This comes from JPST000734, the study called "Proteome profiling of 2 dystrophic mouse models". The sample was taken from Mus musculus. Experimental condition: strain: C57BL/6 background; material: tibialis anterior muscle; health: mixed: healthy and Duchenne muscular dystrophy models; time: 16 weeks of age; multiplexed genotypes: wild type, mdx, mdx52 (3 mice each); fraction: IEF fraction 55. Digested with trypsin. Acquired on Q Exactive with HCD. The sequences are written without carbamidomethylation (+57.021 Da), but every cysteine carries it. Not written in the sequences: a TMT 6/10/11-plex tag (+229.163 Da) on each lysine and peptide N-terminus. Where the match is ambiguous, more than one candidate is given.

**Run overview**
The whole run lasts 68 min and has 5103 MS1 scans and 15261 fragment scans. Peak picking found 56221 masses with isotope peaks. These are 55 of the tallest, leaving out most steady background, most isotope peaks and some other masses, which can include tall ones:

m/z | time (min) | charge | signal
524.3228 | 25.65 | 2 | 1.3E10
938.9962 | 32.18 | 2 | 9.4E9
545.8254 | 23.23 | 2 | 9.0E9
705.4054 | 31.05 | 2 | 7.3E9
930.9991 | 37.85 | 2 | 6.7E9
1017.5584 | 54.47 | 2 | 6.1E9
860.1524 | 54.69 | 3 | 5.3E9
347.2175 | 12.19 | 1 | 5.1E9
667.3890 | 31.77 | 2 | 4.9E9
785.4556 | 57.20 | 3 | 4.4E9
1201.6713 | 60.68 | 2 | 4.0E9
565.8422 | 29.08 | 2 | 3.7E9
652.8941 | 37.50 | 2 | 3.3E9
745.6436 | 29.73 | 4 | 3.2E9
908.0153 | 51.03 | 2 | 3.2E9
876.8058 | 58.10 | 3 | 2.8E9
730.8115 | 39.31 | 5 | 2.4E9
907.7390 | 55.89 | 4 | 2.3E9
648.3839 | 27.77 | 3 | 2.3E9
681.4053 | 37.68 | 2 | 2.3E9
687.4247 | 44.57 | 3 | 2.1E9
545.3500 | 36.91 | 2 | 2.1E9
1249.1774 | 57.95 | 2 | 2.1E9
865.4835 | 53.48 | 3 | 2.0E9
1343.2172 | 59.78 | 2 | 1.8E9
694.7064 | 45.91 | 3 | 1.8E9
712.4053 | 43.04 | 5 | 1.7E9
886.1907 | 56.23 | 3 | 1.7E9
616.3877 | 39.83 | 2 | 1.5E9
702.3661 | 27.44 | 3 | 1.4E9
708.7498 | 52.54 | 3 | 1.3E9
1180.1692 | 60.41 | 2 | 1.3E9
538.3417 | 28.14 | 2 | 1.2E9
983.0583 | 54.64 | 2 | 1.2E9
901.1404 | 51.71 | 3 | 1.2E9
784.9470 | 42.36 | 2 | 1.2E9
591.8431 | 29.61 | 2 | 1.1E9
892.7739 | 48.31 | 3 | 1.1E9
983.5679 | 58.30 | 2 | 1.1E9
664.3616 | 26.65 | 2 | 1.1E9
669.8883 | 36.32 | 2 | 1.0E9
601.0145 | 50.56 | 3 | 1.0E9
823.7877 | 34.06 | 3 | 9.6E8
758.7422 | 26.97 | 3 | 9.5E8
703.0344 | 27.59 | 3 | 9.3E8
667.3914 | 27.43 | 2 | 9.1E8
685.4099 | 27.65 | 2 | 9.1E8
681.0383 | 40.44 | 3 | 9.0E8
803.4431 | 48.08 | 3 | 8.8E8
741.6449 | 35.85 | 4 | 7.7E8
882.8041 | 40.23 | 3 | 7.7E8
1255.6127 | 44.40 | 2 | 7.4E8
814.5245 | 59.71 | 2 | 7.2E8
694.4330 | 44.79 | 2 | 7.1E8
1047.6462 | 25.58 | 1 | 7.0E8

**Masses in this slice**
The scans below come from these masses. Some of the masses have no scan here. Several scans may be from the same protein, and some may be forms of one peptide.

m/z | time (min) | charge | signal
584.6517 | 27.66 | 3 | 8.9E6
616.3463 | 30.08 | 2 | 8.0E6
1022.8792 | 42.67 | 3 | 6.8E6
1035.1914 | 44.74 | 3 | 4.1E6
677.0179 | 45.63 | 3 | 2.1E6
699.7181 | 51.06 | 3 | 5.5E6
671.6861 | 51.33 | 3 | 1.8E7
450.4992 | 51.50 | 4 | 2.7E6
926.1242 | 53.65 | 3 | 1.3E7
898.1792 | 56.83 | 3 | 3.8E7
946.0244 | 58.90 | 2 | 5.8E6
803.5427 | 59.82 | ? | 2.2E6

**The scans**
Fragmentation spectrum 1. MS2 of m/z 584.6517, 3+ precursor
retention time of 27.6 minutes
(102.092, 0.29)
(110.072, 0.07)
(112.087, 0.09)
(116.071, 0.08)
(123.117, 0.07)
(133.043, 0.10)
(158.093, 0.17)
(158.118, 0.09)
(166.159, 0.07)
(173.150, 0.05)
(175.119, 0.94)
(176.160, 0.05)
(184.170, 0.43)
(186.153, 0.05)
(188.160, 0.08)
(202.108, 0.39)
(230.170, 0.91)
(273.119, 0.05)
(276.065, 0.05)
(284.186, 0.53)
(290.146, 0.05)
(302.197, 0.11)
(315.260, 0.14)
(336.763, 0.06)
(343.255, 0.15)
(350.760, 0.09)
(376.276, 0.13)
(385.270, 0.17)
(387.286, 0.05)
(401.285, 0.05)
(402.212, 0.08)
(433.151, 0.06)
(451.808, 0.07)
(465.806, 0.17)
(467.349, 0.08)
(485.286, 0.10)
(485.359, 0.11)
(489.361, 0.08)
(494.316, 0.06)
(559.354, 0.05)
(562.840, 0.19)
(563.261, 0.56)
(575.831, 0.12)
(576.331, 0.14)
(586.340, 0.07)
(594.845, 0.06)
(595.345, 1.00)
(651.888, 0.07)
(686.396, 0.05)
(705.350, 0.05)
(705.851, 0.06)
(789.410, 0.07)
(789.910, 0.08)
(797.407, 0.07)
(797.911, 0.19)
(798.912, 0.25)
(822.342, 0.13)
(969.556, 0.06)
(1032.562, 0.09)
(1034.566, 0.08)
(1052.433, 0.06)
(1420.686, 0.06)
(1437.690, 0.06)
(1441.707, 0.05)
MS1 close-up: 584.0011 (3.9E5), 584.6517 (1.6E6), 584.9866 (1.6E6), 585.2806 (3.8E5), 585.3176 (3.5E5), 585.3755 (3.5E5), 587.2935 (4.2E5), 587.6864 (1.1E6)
Proposed peptide: LKTEGSDLCDR, probability 0.99
Protein: Dolichyl-diphosphooligosaccharide--protein glycosyltransferase subunit 1 (Rpn1, Q91YQ5)
Annotation: 112.087 R-NH3 immonium; 133.043 C(cam) immonium; 158.093 y1-NH3; 175.119 y1; 230.170 whole tag; 273.119 y2-NH3; 290.146 y2; 315.260 a1; 343.255 b1; 350.760 b2²⁺; 401.285 b3²⁺; 433.151 y3-NH3; 465.806 b4²⁺; 494.316 b5²⁺; 563.261 y4; 586.340 b7-H2O²⁺; 595.345 b7²⁺; 651.888 b8²⁺; 705.350 y10²⁺; 705.851 y10²⁺ isotope; 789.410 b10²⁺; 789.910 b10²⁺ isotope; 822.342 y7; 1052.433 y9

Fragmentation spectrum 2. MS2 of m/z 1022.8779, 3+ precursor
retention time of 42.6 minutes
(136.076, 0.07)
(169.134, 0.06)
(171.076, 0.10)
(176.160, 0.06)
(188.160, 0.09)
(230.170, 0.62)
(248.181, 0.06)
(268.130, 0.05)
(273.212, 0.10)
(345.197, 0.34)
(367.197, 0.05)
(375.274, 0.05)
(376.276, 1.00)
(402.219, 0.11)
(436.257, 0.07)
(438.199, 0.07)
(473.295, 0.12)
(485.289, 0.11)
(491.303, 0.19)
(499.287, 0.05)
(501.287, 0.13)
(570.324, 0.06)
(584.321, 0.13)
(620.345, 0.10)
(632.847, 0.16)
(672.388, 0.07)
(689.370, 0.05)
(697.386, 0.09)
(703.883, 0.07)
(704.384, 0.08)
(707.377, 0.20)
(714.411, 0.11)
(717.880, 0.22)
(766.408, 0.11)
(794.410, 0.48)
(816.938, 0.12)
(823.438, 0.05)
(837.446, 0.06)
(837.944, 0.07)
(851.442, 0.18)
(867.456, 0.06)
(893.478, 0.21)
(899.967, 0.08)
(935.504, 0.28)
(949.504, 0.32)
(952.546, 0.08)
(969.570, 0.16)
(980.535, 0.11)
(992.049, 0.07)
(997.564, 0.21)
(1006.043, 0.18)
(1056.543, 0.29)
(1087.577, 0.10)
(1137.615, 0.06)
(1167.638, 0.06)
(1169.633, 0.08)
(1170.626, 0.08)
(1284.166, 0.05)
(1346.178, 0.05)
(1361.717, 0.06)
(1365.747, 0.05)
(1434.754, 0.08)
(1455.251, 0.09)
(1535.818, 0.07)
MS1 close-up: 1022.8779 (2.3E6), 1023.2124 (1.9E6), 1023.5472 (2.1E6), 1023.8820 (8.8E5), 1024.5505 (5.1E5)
Proposed peptide: DGVGRP[+15.9949]GLP[+15.9949]GPP[+15.9949]GPP[+15.9949]GPVIYVSSEDK, probability 0.70
Protein: Collagen alpha-1(XVIII) chain (Col18a1, P39061), if the peptide is right
Annotation: 136.076 Y immonium; 171.076 internal-P[+15.9949]G; 230.170 whole tag; 268.130 internal-P[+15.9949]GP; 345.197 b1; 367.197 internal-P[+15.9949]GPV; 376.276 y1; 402.219 b2; 438.199 internal-P[+15.9949]GPP[+15.9949]G; 473.295 a3; 491.303 y2; 499.287 b8²⁺; 501.287 b3; 584.321 b10²⁺; 620.345 y3; 632.847 b11²⁺; 689.370 b12²⁺; 697.386 b5-NH3; 707.377 y4; 714.411 b5; 717.880 b13²⁺; 766.408 b14²⁺; 794.410 y5; 816.938 y13²⁺; 851.442 b16²⁺; 867.456 b7-NH3; 893.478 y6; 899.967 b17²⁺; 949.504 b18²⁺; 969.570 a8; 980.535 b8-NH3; 997.564 b8; 1006.043 b19²⁺; 1056.543 y7; 1087.577 b20²⁺; 1167.638 b10; 1169.633 y8; 1170.626 y8 isotope; 1346.178 b25²⁺; 1361.717 y25²⁺; 1365.747 y10; 1434.754 b13; 1535.818 y12

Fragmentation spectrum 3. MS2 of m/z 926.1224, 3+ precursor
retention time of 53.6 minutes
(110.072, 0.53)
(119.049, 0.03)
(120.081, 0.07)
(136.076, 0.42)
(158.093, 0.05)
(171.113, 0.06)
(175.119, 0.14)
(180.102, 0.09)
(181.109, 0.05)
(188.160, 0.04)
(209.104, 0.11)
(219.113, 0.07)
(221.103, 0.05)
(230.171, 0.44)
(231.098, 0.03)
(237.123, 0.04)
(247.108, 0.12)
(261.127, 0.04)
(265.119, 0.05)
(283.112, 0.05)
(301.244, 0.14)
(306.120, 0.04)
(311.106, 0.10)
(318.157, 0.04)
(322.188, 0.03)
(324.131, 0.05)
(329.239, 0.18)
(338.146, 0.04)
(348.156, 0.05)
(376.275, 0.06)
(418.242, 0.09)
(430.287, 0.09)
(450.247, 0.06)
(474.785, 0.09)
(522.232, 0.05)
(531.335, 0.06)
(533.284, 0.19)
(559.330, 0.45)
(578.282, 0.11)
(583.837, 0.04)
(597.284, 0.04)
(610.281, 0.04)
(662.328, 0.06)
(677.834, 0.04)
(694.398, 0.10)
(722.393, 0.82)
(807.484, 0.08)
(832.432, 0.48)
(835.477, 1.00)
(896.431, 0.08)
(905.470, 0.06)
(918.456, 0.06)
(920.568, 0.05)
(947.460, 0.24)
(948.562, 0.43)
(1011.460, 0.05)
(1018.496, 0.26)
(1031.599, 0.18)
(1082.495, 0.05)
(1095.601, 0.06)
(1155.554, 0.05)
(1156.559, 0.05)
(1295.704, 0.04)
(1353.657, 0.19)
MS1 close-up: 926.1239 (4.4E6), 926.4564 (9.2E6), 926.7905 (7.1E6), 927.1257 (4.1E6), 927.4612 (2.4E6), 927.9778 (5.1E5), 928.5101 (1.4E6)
Proposed peptide: VTEYLIM[+15.9949]YTPTHADGLEM[+15.9949]QFR, probability 0.99
Protein: Tenascin (Tnc, Q80YX1)
Annotation: 110.072 H immonium; 120.081 F immonium; 136.076 Y immonium; 158.093 y1-NH3; 171.113 internal-GL; 175.119 y1; 181.109 internal-HA-CO; 209.104 internal-HA; 230.171 whole tag; 231.098 internal-TE; 237.123 internal-YT-CO; 247.108 internal-YT-H2O; 261.127 internal-IM[+15.9949]; 265.119 internal-YT; 283.112 internal-M[+15.9949]Y-CO; 301.244 a1; 311.106 internal-M[+15.9949]Y; 322.188 y2; 324.131 internal-HAD; 329.239 b1; 430.287 b2; 450.247 y3; 522.232 internal-PTHAD; 531.335 a3; 533.284 y4-CH4SO; 559.330 b3; 578.282 y10-CH4SO²⁺; 597.284 y4; 610.281 y10²⁺; 662.328 y5-CH4SO; 694.398 a4; 722.393 b4; 807.484 a5; 832.432 y7-CH4SO; 835.477 b5; 896.431 y7; 920.568 a6; 947.460 y8-CH4SO; 948.562 b6; 1011.460 y8; 1018.496 y9-CH4SO; 1031.599 b7-CH4SO; 1082.495 y9; 1095.601 b7; 1155.554 y10-CH4SO; 1156.559 y10-CH4SO isotope; 1295.704 b9-CH4SO; 1353.657 y12-CH4SO

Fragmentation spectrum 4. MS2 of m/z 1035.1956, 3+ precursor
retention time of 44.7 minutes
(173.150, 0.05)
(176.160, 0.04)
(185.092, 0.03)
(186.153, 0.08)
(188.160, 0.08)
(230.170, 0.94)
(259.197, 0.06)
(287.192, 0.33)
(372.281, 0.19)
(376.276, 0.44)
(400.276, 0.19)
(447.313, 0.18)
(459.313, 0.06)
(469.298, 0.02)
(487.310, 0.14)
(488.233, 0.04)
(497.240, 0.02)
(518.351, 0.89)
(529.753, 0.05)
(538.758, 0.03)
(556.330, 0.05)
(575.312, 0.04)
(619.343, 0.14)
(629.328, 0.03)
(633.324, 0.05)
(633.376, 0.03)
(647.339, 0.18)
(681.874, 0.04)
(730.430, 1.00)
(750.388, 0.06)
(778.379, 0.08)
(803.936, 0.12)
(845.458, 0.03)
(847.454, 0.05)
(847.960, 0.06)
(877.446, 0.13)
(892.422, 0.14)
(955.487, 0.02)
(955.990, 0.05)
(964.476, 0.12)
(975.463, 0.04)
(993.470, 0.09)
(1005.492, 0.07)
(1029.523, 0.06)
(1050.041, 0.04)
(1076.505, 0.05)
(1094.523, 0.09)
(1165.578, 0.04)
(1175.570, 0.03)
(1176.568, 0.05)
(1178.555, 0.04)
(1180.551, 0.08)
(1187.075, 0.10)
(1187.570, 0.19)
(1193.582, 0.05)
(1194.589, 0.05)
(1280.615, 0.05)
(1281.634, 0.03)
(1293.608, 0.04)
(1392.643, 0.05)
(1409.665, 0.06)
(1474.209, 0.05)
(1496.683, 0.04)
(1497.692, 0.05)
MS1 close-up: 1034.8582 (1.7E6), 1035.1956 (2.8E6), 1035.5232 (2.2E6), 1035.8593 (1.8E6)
Proposed peptide: GISCMNTTVSESPFKCDPDAAK at M+1, probability 0.99
Protein: Inorganic pyrophosphatase (Ppa1, Q9D819)
Annotation: 185.092 internal-SP; 230.170 whole tag; 259.197 a1; 287.192 b1; 372.281 a2; 376.276 y1; 400.276 b2; 447.313 y2; 459.313 a3; 469.298 b3-H2O; 487.310 b3; 518.351 y3; 619.343 a4; 629.328 b4-H2O; 633.324 internal-KCD; 633.376 y4; 647.339 b4; 681.874 y8²⁺; 730.430 y5; 750.388 a5; 778.379 b5; 803.936 y10²⁺; 845.458 y6; 847.454 y11²⁺; 847.960 y11²⁺ isotope; 877.446 internal-PFKCD; 892.422 b6; 955.487 y13²⁺; 955.990 y13²⁺ isotope; 975.463 b7-H2O; 993.470 b7; 1005.492 y7; 1076.505 b8-H2O; 1094.523 b8; 1175.570 b9-H2O; 1176.568 b9-NH3; 1178.555 b17-NH3²⁺; 1187.075 b17²⁺; 1187.570 b17²⁺ isotope; 1193.582 b9; 1194.589 b9 isotope; 1280.615 b10; 1392.643 b11-NH3; 1409.665 b11; 1496.683 b12; 1497.692 b12 isotope

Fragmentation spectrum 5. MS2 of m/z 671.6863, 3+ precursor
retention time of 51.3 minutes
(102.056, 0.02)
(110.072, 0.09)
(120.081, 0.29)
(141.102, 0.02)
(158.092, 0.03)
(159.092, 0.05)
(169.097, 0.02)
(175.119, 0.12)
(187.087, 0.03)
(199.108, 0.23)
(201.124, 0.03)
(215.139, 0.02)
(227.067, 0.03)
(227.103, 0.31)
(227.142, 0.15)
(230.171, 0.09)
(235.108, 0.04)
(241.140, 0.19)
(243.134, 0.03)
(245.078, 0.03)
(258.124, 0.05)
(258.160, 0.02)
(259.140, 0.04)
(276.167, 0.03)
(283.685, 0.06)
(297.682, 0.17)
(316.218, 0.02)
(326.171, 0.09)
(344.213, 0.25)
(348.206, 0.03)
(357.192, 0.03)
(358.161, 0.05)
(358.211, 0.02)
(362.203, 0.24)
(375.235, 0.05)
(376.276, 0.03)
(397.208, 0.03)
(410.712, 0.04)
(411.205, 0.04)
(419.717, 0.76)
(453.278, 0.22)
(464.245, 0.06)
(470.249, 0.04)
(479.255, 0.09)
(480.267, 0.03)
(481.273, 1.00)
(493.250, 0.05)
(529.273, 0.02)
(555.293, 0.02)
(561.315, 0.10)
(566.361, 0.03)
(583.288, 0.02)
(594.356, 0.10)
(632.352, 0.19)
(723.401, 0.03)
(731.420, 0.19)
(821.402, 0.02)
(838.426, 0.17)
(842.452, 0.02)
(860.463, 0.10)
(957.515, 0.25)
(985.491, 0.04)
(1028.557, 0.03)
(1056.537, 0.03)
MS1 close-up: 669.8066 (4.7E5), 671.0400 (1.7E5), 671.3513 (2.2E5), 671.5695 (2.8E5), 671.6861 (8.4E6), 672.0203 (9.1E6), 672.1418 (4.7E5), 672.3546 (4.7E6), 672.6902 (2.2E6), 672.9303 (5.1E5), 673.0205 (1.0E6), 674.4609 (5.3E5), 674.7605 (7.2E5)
Proposed peptide: NHIEDFAPEVAWVTR, probability 0.99
Protein: Bifunctional glutamate/proline--tRNA ligase (Eprs1, Q8CGC7)
Annotation: 102.056 E immonium; 110.072 H immonium; 120.081 F immonium; 141.102 internal-AP-CO; 158.092 y1-NH3; 159.092 W immonium; 169.097 internal-AP; 175.119 y1; 199.108 internal-PE-CO; 201.124 internal-VT; 215.139 internal-IE-CO; 227.067 internal-ED-H2O; 227.103 internal-PE; 230.171 whole tag; 241.140 b2²⁺; 243.134 internal-IE; 245.078 internal-ED; 258.124 internal-AW; 259.140 y2-NH3; 276.167 y2; 297.682 b3²⁺; 316.218 a1; 326.171 internal-PEV; 344.213 b1; 357.192 internal-VAW; 358.161 internal-IED; 358.211 y3-NH3; 362.203 b4²⁺; 375.235 y3; 397.208 internal-APEV; 410.712 b5-H2O²⁺; 411.205 b5-NH3²⁺; 419.717 b5²⁺; 453.278 a2; 464.245 b2-NH3; 481.273 b2; 493.250 b6²⁺; 561.315 y4; 566.361 a3; 583.288 internal-PEVAW; 594.356 b3; 632.352 y5; 723.401 b4; 731.420 y6; 821.402 b5-NH3; 838.426 b5; 842.452 y7-H2O; 860.463 y7; 957.515 y8; 985.491 b6; 1028.557 y9; 1056.537 b7

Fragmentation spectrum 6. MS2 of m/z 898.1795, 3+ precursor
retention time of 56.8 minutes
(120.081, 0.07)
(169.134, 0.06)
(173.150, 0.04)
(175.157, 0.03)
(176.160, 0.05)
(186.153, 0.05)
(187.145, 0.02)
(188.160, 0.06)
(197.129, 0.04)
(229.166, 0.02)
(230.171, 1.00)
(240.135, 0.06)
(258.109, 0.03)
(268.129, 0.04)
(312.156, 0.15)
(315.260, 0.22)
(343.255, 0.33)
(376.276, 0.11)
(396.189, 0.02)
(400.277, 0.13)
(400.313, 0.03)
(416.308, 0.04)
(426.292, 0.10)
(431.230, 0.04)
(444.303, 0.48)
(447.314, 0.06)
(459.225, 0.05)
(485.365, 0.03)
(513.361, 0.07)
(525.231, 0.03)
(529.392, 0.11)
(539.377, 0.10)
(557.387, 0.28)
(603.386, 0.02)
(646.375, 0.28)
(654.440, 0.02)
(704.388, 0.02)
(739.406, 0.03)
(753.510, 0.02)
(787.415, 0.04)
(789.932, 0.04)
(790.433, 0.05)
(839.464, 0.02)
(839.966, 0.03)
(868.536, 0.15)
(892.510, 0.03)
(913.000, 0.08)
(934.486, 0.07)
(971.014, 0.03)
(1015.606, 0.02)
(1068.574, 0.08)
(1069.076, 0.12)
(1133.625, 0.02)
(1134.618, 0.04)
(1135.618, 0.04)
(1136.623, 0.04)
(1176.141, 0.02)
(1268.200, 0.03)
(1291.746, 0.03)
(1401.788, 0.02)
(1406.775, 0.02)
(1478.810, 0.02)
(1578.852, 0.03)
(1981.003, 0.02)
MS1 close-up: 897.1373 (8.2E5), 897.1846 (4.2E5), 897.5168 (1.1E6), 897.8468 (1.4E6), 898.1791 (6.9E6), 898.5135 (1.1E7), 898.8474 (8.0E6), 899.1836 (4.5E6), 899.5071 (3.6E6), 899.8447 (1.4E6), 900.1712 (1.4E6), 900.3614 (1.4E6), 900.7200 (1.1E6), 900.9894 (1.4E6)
Proposed peptide: ITLPVDFVTADKFD[-18.0106]ENAK, probability 0.75; alternatively ITLPVDFVTADKFDE[-18.0106]NAK, probability 0.10
Protein: Phosphoglycerate kinase 1 (Pgk1, P09411)
Annotation (top candidate): 120.081 F immonium; 169.134 internal-PV-CO; 197.129 internal-PV; 230.171 whole tag; 312.156 internal-PVD; 315.260 a1; 343.255 b1; 376.276 y1; 416.308 a2; 426.292 b2-H2O; 444.303 b2; 447.314 y2; 459.225 internal-PVDF; 529.392 a3; 539.377 b3-H2O; 557.387 b3; 646.375 y7²⁺; 654.440 b4; 739.406 y9²⁺; 753.510 b5; 787.415 y5; 789.932 y10²⁺; 790.433 y10²⁺ isotope; 839.464 y11²⁺; 839.966 y11²⁺ isotope; 868.536 b6; 892.510 p-NH3³⁺; 913.000 y12²⁺; 934.486 y6; 1015.606 b7; 1068.574 y15²⁺; 1069.076 y15²⁺ isotope; 1291.746 y7; 1401.788 b11; 1406.775 y8; 1578.852 y10

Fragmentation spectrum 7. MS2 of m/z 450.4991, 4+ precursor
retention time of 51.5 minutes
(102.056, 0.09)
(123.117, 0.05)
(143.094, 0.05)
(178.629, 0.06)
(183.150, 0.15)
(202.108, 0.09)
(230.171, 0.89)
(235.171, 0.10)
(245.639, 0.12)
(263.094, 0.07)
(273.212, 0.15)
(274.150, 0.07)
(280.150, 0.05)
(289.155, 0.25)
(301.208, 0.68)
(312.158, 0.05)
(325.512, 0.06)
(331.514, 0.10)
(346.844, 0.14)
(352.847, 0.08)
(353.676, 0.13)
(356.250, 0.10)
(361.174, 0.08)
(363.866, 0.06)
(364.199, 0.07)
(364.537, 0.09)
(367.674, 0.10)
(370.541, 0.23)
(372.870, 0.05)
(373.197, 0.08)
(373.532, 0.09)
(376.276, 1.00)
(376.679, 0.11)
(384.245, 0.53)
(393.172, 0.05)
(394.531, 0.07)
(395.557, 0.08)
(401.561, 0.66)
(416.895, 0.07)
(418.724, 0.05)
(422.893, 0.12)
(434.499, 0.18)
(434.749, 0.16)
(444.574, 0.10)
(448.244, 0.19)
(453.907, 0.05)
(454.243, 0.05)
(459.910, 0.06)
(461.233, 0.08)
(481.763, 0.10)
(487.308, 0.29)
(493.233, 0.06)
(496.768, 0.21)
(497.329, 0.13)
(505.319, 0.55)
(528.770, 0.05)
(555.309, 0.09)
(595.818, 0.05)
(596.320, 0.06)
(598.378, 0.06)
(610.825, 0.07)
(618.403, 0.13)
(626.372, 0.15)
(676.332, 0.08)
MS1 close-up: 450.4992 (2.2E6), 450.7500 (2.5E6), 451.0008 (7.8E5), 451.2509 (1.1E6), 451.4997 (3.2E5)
Proposed peptide: AM[+15.9949]LESIGVPLEK and a calcium ion in place of two protons (+37.947 Da), position not fixed by the fragments, probability 0.40
Protein: Tyrosine--tRNA ligase, cytoplasmic (Yars1, Q91WQ3), if the peptide is right
Annotation: 102.056 E immonium; 230.171 whole tag; 273.212 a1; 301.208 b1; 376.276 y1; 384.245 b2-CH4SO; 434.499 p-CH4SO⁴⁺; 434.749 p-CH4SO⁴⁺ isotope; 448.244 b2; 487.308 y2-H2O; 497.329 b3-CH4SO; 505.319 y2; 610.825 y9-H2O²⁺; 618.403 y3

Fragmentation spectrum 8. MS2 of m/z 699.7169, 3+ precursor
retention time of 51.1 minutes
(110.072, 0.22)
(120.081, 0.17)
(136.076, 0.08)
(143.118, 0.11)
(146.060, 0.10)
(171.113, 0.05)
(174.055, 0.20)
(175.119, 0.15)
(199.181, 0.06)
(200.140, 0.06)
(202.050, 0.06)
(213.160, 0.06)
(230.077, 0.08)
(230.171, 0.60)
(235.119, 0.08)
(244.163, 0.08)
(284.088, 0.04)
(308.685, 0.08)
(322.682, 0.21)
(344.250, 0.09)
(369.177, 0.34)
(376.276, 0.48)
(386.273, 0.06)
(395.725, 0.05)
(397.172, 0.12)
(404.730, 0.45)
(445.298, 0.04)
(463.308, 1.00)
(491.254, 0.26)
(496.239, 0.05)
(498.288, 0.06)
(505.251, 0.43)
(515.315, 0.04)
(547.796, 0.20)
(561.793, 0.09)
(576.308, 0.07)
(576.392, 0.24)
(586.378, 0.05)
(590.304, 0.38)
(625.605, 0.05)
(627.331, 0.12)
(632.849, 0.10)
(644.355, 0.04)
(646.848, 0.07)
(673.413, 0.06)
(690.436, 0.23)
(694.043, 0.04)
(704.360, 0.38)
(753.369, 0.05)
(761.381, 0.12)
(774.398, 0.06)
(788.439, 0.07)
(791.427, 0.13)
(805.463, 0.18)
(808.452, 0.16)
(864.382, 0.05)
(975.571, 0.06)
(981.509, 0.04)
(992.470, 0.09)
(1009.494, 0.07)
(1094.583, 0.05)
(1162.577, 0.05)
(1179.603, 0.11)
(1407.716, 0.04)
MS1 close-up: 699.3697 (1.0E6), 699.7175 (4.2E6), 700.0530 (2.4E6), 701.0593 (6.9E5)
Proposed peptide: REEFW[+31.9898]LGLDNLSK, probability 0.90
Protein: Tenascin (Tnc, Q80YX1)
Annotation: 120.081 F immonium; 143.118 internal-LG-CO; 171.113 internal-LG; 230.077 internal-DN; 230.171 whole tag; 322.682 b3²⁺; 376.276 y1; 386.273 b1; 445.298 y2-H2O; 463.308 y2; 498.288 b2-NH3; 505.251 b5²⁺; 515.315 b2; 561.793 b6²⁺; 576.392 y3; 590.304 b7²⁺; 627.331 b3-NH3; 644.355 b3; 646.848 b8²⁺; 673.413 y4-NH3; 690.436 y4; 694.043 p-NH3³⁺; 704.360 b9²⁺; 761.381 b10²⁺; 774.398 b4-NH3; 788.439 y5-NH3; 791.427 b4; 805.463 y5; 975.571 y7; 992.470 b5-NH3; 1009.494 b5; 1162.577 b7-NH3; 1179.603 b7; 1407.716 b9

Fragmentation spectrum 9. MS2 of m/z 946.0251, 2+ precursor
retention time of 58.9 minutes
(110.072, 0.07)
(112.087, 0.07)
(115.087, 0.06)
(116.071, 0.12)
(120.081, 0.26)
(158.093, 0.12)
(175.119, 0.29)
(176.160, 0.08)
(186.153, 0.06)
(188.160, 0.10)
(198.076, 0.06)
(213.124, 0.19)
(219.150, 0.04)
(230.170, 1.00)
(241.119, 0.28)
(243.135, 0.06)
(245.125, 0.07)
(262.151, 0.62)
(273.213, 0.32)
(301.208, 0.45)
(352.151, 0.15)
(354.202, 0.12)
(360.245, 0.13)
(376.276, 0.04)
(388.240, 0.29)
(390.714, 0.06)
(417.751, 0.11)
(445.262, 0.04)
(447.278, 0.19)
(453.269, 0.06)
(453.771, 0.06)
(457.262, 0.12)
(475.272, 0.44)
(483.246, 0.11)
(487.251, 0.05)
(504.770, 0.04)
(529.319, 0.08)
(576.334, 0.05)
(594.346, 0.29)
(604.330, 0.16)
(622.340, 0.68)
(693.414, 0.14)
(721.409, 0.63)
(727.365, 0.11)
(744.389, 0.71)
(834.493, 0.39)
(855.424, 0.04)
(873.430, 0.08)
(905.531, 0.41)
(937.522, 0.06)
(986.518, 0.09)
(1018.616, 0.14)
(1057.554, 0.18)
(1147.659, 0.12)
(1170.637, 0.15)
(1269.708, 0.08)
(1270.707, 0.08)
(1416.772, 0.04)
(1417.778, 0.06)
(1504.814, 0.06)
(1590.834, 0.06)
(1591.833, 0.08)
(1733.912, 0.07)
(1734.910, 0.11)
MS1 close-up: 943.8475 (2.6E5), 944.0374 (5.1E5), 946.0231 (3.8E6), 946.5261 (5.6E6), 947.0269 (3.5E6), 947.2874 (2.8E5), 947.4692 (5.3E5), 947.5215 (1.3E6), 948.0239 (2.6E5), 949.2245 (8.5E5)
Proposed peptide: ASSFVLALEPE[+14.0157]LESR, probability 0.70; alternatively ASSFVLALEPELE[+14.0157]SR, probability 0.15
Protein: Dolichyl-diphosphooligosaccharide--protein glycosyltransferase subunit 1 (Rpn1, Q91YQ5)
Annotation (top candidate): 112.087 R-NH3 immonium; 120.081 F immonium; 158.093 y1-NH3; 175.119 y1; 213.124 internal-PE[+14.0157]-CO; 230.170 whole tag; 241.119 internal-PE[+14.0157]; 243.135 internal-LE; 245.125 y2-NH3; 262.151 y2; 273.213 a1; 301.208 b1; 354.202 internal-PE[+14.0157]L; 360.245 a2; 388.240 b2; 447.278 a3; 457.262 b3-H2O; 475.272 b3; 483.246 internal-LEPE[+14.0157]; 487.251 y4-NH3; 594.346 a4; 604.330 b4-H2O; 622.340 b4; 693.414 a5; 721.409 b5; 727.365 y6-NH3; 744.389 y6; 834.493 b6; 855.424 y7-H2O; 873.430 y7; 905.531 b7; 986.518 y8; 1018.616 b8; 1057.554 y9; 1147.659 b9; 1170.637 y10; 1269.708 y11; 1270.707 y11 isotope; 1416.772 y12; 1417.778 y12 isotope; 1590.834 y14; 1591.833 y14 isotope

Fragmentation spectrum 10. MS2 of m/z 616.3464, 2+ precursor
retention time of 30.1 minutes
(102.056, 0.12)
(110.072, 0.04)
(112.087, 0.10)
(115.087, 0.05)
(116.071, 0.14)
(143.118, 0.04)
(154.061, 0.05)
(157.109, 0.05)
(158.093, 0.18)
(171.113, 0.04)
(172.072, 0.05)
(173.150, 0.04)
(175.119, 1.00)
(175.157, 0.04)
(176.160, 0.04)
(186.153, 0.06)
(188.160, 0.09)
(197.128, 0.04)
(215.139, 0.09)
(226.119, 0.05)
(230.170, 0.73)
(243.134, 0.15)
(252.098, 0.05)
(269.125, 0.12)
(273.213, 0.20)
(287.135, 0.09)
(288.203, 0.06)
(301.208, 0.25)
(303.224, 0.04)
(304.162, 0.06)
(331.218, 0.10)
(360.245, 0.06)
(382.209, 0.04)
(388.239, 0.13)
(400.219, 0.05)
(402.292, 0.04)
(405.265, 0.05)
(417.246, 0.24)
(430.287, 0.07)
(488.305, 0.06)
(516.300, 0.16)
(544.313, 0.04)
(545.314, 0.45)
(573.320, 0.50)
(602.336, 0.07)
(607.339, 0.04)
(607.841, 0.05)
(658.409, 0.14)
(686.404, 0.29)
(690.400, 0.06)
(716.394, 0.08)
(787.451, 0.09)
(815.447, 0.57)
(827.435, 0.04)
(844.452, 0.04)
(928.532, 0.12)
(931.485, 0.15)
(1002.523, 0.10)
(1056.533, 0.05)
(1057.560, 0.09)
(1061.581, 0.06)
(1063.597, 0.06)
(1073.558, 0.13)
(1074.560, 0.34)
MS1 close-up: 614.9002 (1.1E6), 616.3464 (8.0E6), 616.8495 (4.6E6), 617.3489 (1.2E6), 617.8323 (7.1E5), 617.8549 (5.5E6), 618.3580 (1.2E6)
Proposed peptide: ASQGLELER, probability 0.99
Protein: Collagen alpha-1(XVIII) chain (Col18a1, P39061)
Annotation: 102.056 E immonium; 112.087 R-NH3 immonium; 143.118 internal-GL-CO; 157.109 y1-H2O; 158.093 y1-NH3; 171.113 internal-GL; 175.119 y1; 215.139 internal-LE-CO; 230.170 whole tag; 243.134 internal-LE; 273.213 a1; 287.135 y2-NH3; 301.208 b1; 304.162 y2; 360.245 a2; 388.239 b2; 400.219 y3-NH3; 417.246 y3; 488.305 a3; 516.300 b3; 573.320 b4; 607.339 p-H2O²⁺; 607.841 p-H2O²⁺ isotope; 658.409 a5; 686.404 b5; 716.394 y6; 787.451 a6; 815.447 b6; 844.452 y7; 928.532 b7; 931.485 y8

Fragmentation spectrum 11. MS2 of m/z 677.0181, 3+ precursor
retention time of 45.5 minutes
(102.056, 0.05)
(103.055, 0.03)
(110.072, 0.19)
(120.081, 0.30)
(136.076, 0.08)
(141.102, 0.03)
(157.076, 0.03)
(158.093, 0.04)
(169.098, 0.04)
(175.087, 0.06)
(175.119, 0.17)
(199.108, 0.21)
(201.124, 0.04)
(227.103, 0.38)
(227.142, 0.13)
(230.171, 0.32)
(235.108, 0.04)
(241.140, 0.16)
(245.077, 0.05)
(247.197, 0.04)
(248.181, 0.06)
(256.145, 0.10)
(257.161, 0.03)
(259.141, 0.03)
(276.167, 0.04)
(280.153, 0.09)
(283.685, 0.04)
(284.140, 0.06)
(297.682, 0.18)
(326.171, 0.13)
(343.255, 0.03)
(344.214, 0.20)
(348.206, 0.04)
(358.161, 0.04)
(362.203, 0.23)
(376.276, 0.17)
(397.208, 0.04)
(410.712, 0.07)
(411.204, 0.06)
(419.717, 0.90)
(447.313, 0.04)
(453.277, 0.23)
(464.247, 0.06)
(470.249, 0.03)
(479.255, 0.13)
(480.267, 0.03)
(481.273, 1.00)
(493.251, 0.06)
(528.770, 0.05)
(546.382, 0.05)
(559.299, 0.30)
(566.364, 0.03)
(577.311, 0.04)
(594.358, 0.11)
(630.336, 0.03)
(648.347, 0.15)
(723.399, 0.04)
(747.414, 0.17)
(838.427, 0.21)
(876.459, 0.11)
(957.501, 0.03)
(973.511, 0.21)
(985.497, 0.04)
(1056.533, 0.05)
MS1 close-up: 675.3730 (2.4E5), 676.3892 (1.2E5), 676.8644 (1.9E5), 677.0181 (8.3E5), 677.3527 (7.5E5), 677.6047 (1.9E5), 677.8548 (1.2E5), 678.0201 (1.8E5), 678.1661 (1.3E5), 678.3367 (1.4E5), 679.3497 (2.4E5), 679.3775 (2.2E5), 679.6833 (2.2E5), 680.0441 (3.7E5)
Relative to scan 5, this peptide measures about 16.00 Da heavier. The peaks in common include scan 5's b4²⁺, b5, b5²⁺, b6, b6²⁺, b7, y1 and y2. Shifted by that mass: that scan's y4 to 577.311, y5 to 648.347, y6 to 747.414, y7 to 876.459, y8 to 973.511.
Proposed peptide: NHIEDFAPEVAW[+15.9949]VTR, probability 0.75
Protein: Bifunctional glutamate/proline--tRNA ligase (Eprs1, Q8CGC7), if the peptide is right
Annotation: 102.056 E immonium; 110.072 H immonium; 120.081 F immonium; 141.102 internal-AP-CO; 158.093 y1-NH3; 169.098 internal-AP; 175.119 y1; 199.108 internal-PE-CO; 201.124 internal-VT; 227.103 internal-PE; 230.171 whole tag; 241.140 b2²⁺; 245.077 internal-ED; 259.141 y2-NH3; 276.167 y2; 280.153 y4-H2O²⁺; 297.682 b3²⁺; 326.171 internal-PEV; 344.214 b1; 358.161 internal-IED; 362.203 b4²⁺; 397.208 internal-APEV; 410.712 b5-H2O²⁺; 411.204 b5-NH3²⁺; 419.717 b5²⁺; 453.277 a2; 464.247 b2-NH3; 481.273 b2; 493.251 b6²⁺; 528.770 b7²⁺; 559.299 y4-H2O; 566.364 a3; 577.311 y4; 594.358 b3; 630.336 y5-H2O; 648.347 y5; 723.399 b4; 747.414 y6; 838.427 b5; 876.459 y7; 957.501 a6; 973.511 y8; 985.497 b6; 1056.533 b7

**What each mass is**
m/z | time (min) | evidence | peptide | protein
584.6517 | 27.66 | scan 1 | LKTEGSDLCDR | Rpn1
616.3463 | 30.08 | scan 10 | ASQGLELER | Col18a1
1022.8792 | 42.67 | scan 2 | DGVGRP[+15.9949]GLP[+15.9949]GPP[+15.9949]GPP[+15.9949]GPVIYVSSEDK (uncertain) | Col18a1, if the peptide is right
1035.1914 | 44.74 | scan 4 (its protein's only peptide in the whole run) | GISCMNTTVSESPFKCDPDAAK at M+1 | Ppa1 (rests on one peptide)
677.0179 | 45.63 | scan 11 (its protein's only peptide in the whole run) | NHIEDFAPEVAW[+15.9949]VTR (uncertain) | Eprs1, if the peptide is right (rests on one peptide)
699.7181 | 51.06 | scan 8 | REEFW[+31.9898]LGLDNLSK | Tnc
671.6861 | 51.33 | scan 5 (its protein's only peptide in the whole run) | NHIEDFAPEVAWVTR | Eprs1 (rests on one peptide)
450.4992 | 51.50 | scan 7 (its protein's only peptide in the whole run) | AM[+15.9949]LESIGVPLEK plus a calcium ion in place of two protons (+37.947 Da), site not determined (only a guess) | Yars1, if the peptide is right (rests on one peptide)
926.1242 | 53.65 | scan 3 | VTEYLIM[+15.9949]YTPTHADGLEM[+15.9949]QFR | Tnc
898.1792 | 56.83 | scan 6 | ITLPVDFVTADKFD[-18.0106]ENAK (site uncertain) | Pgk1
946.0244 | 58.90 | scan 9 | ASSFVLALEPE[+14.0157]LESR (site uncertain) | Rpn1
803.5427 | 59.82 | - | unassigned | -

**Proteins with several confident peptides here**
- Scans 1 and 9: 2 peptides of Dolichyl-diphosphooligosaccharide--protein glycosyltransferase subunit 1 (Rpn1, Q91YQ5). These scans cover residues 67-81 and 538-548 of its 608 residues.
- Scans 3 and 8: 2 peptides of Tenascin (Tnc, Q80YX1). These scans cover residues 649-669 and 1960-1972 of its 2110 residues.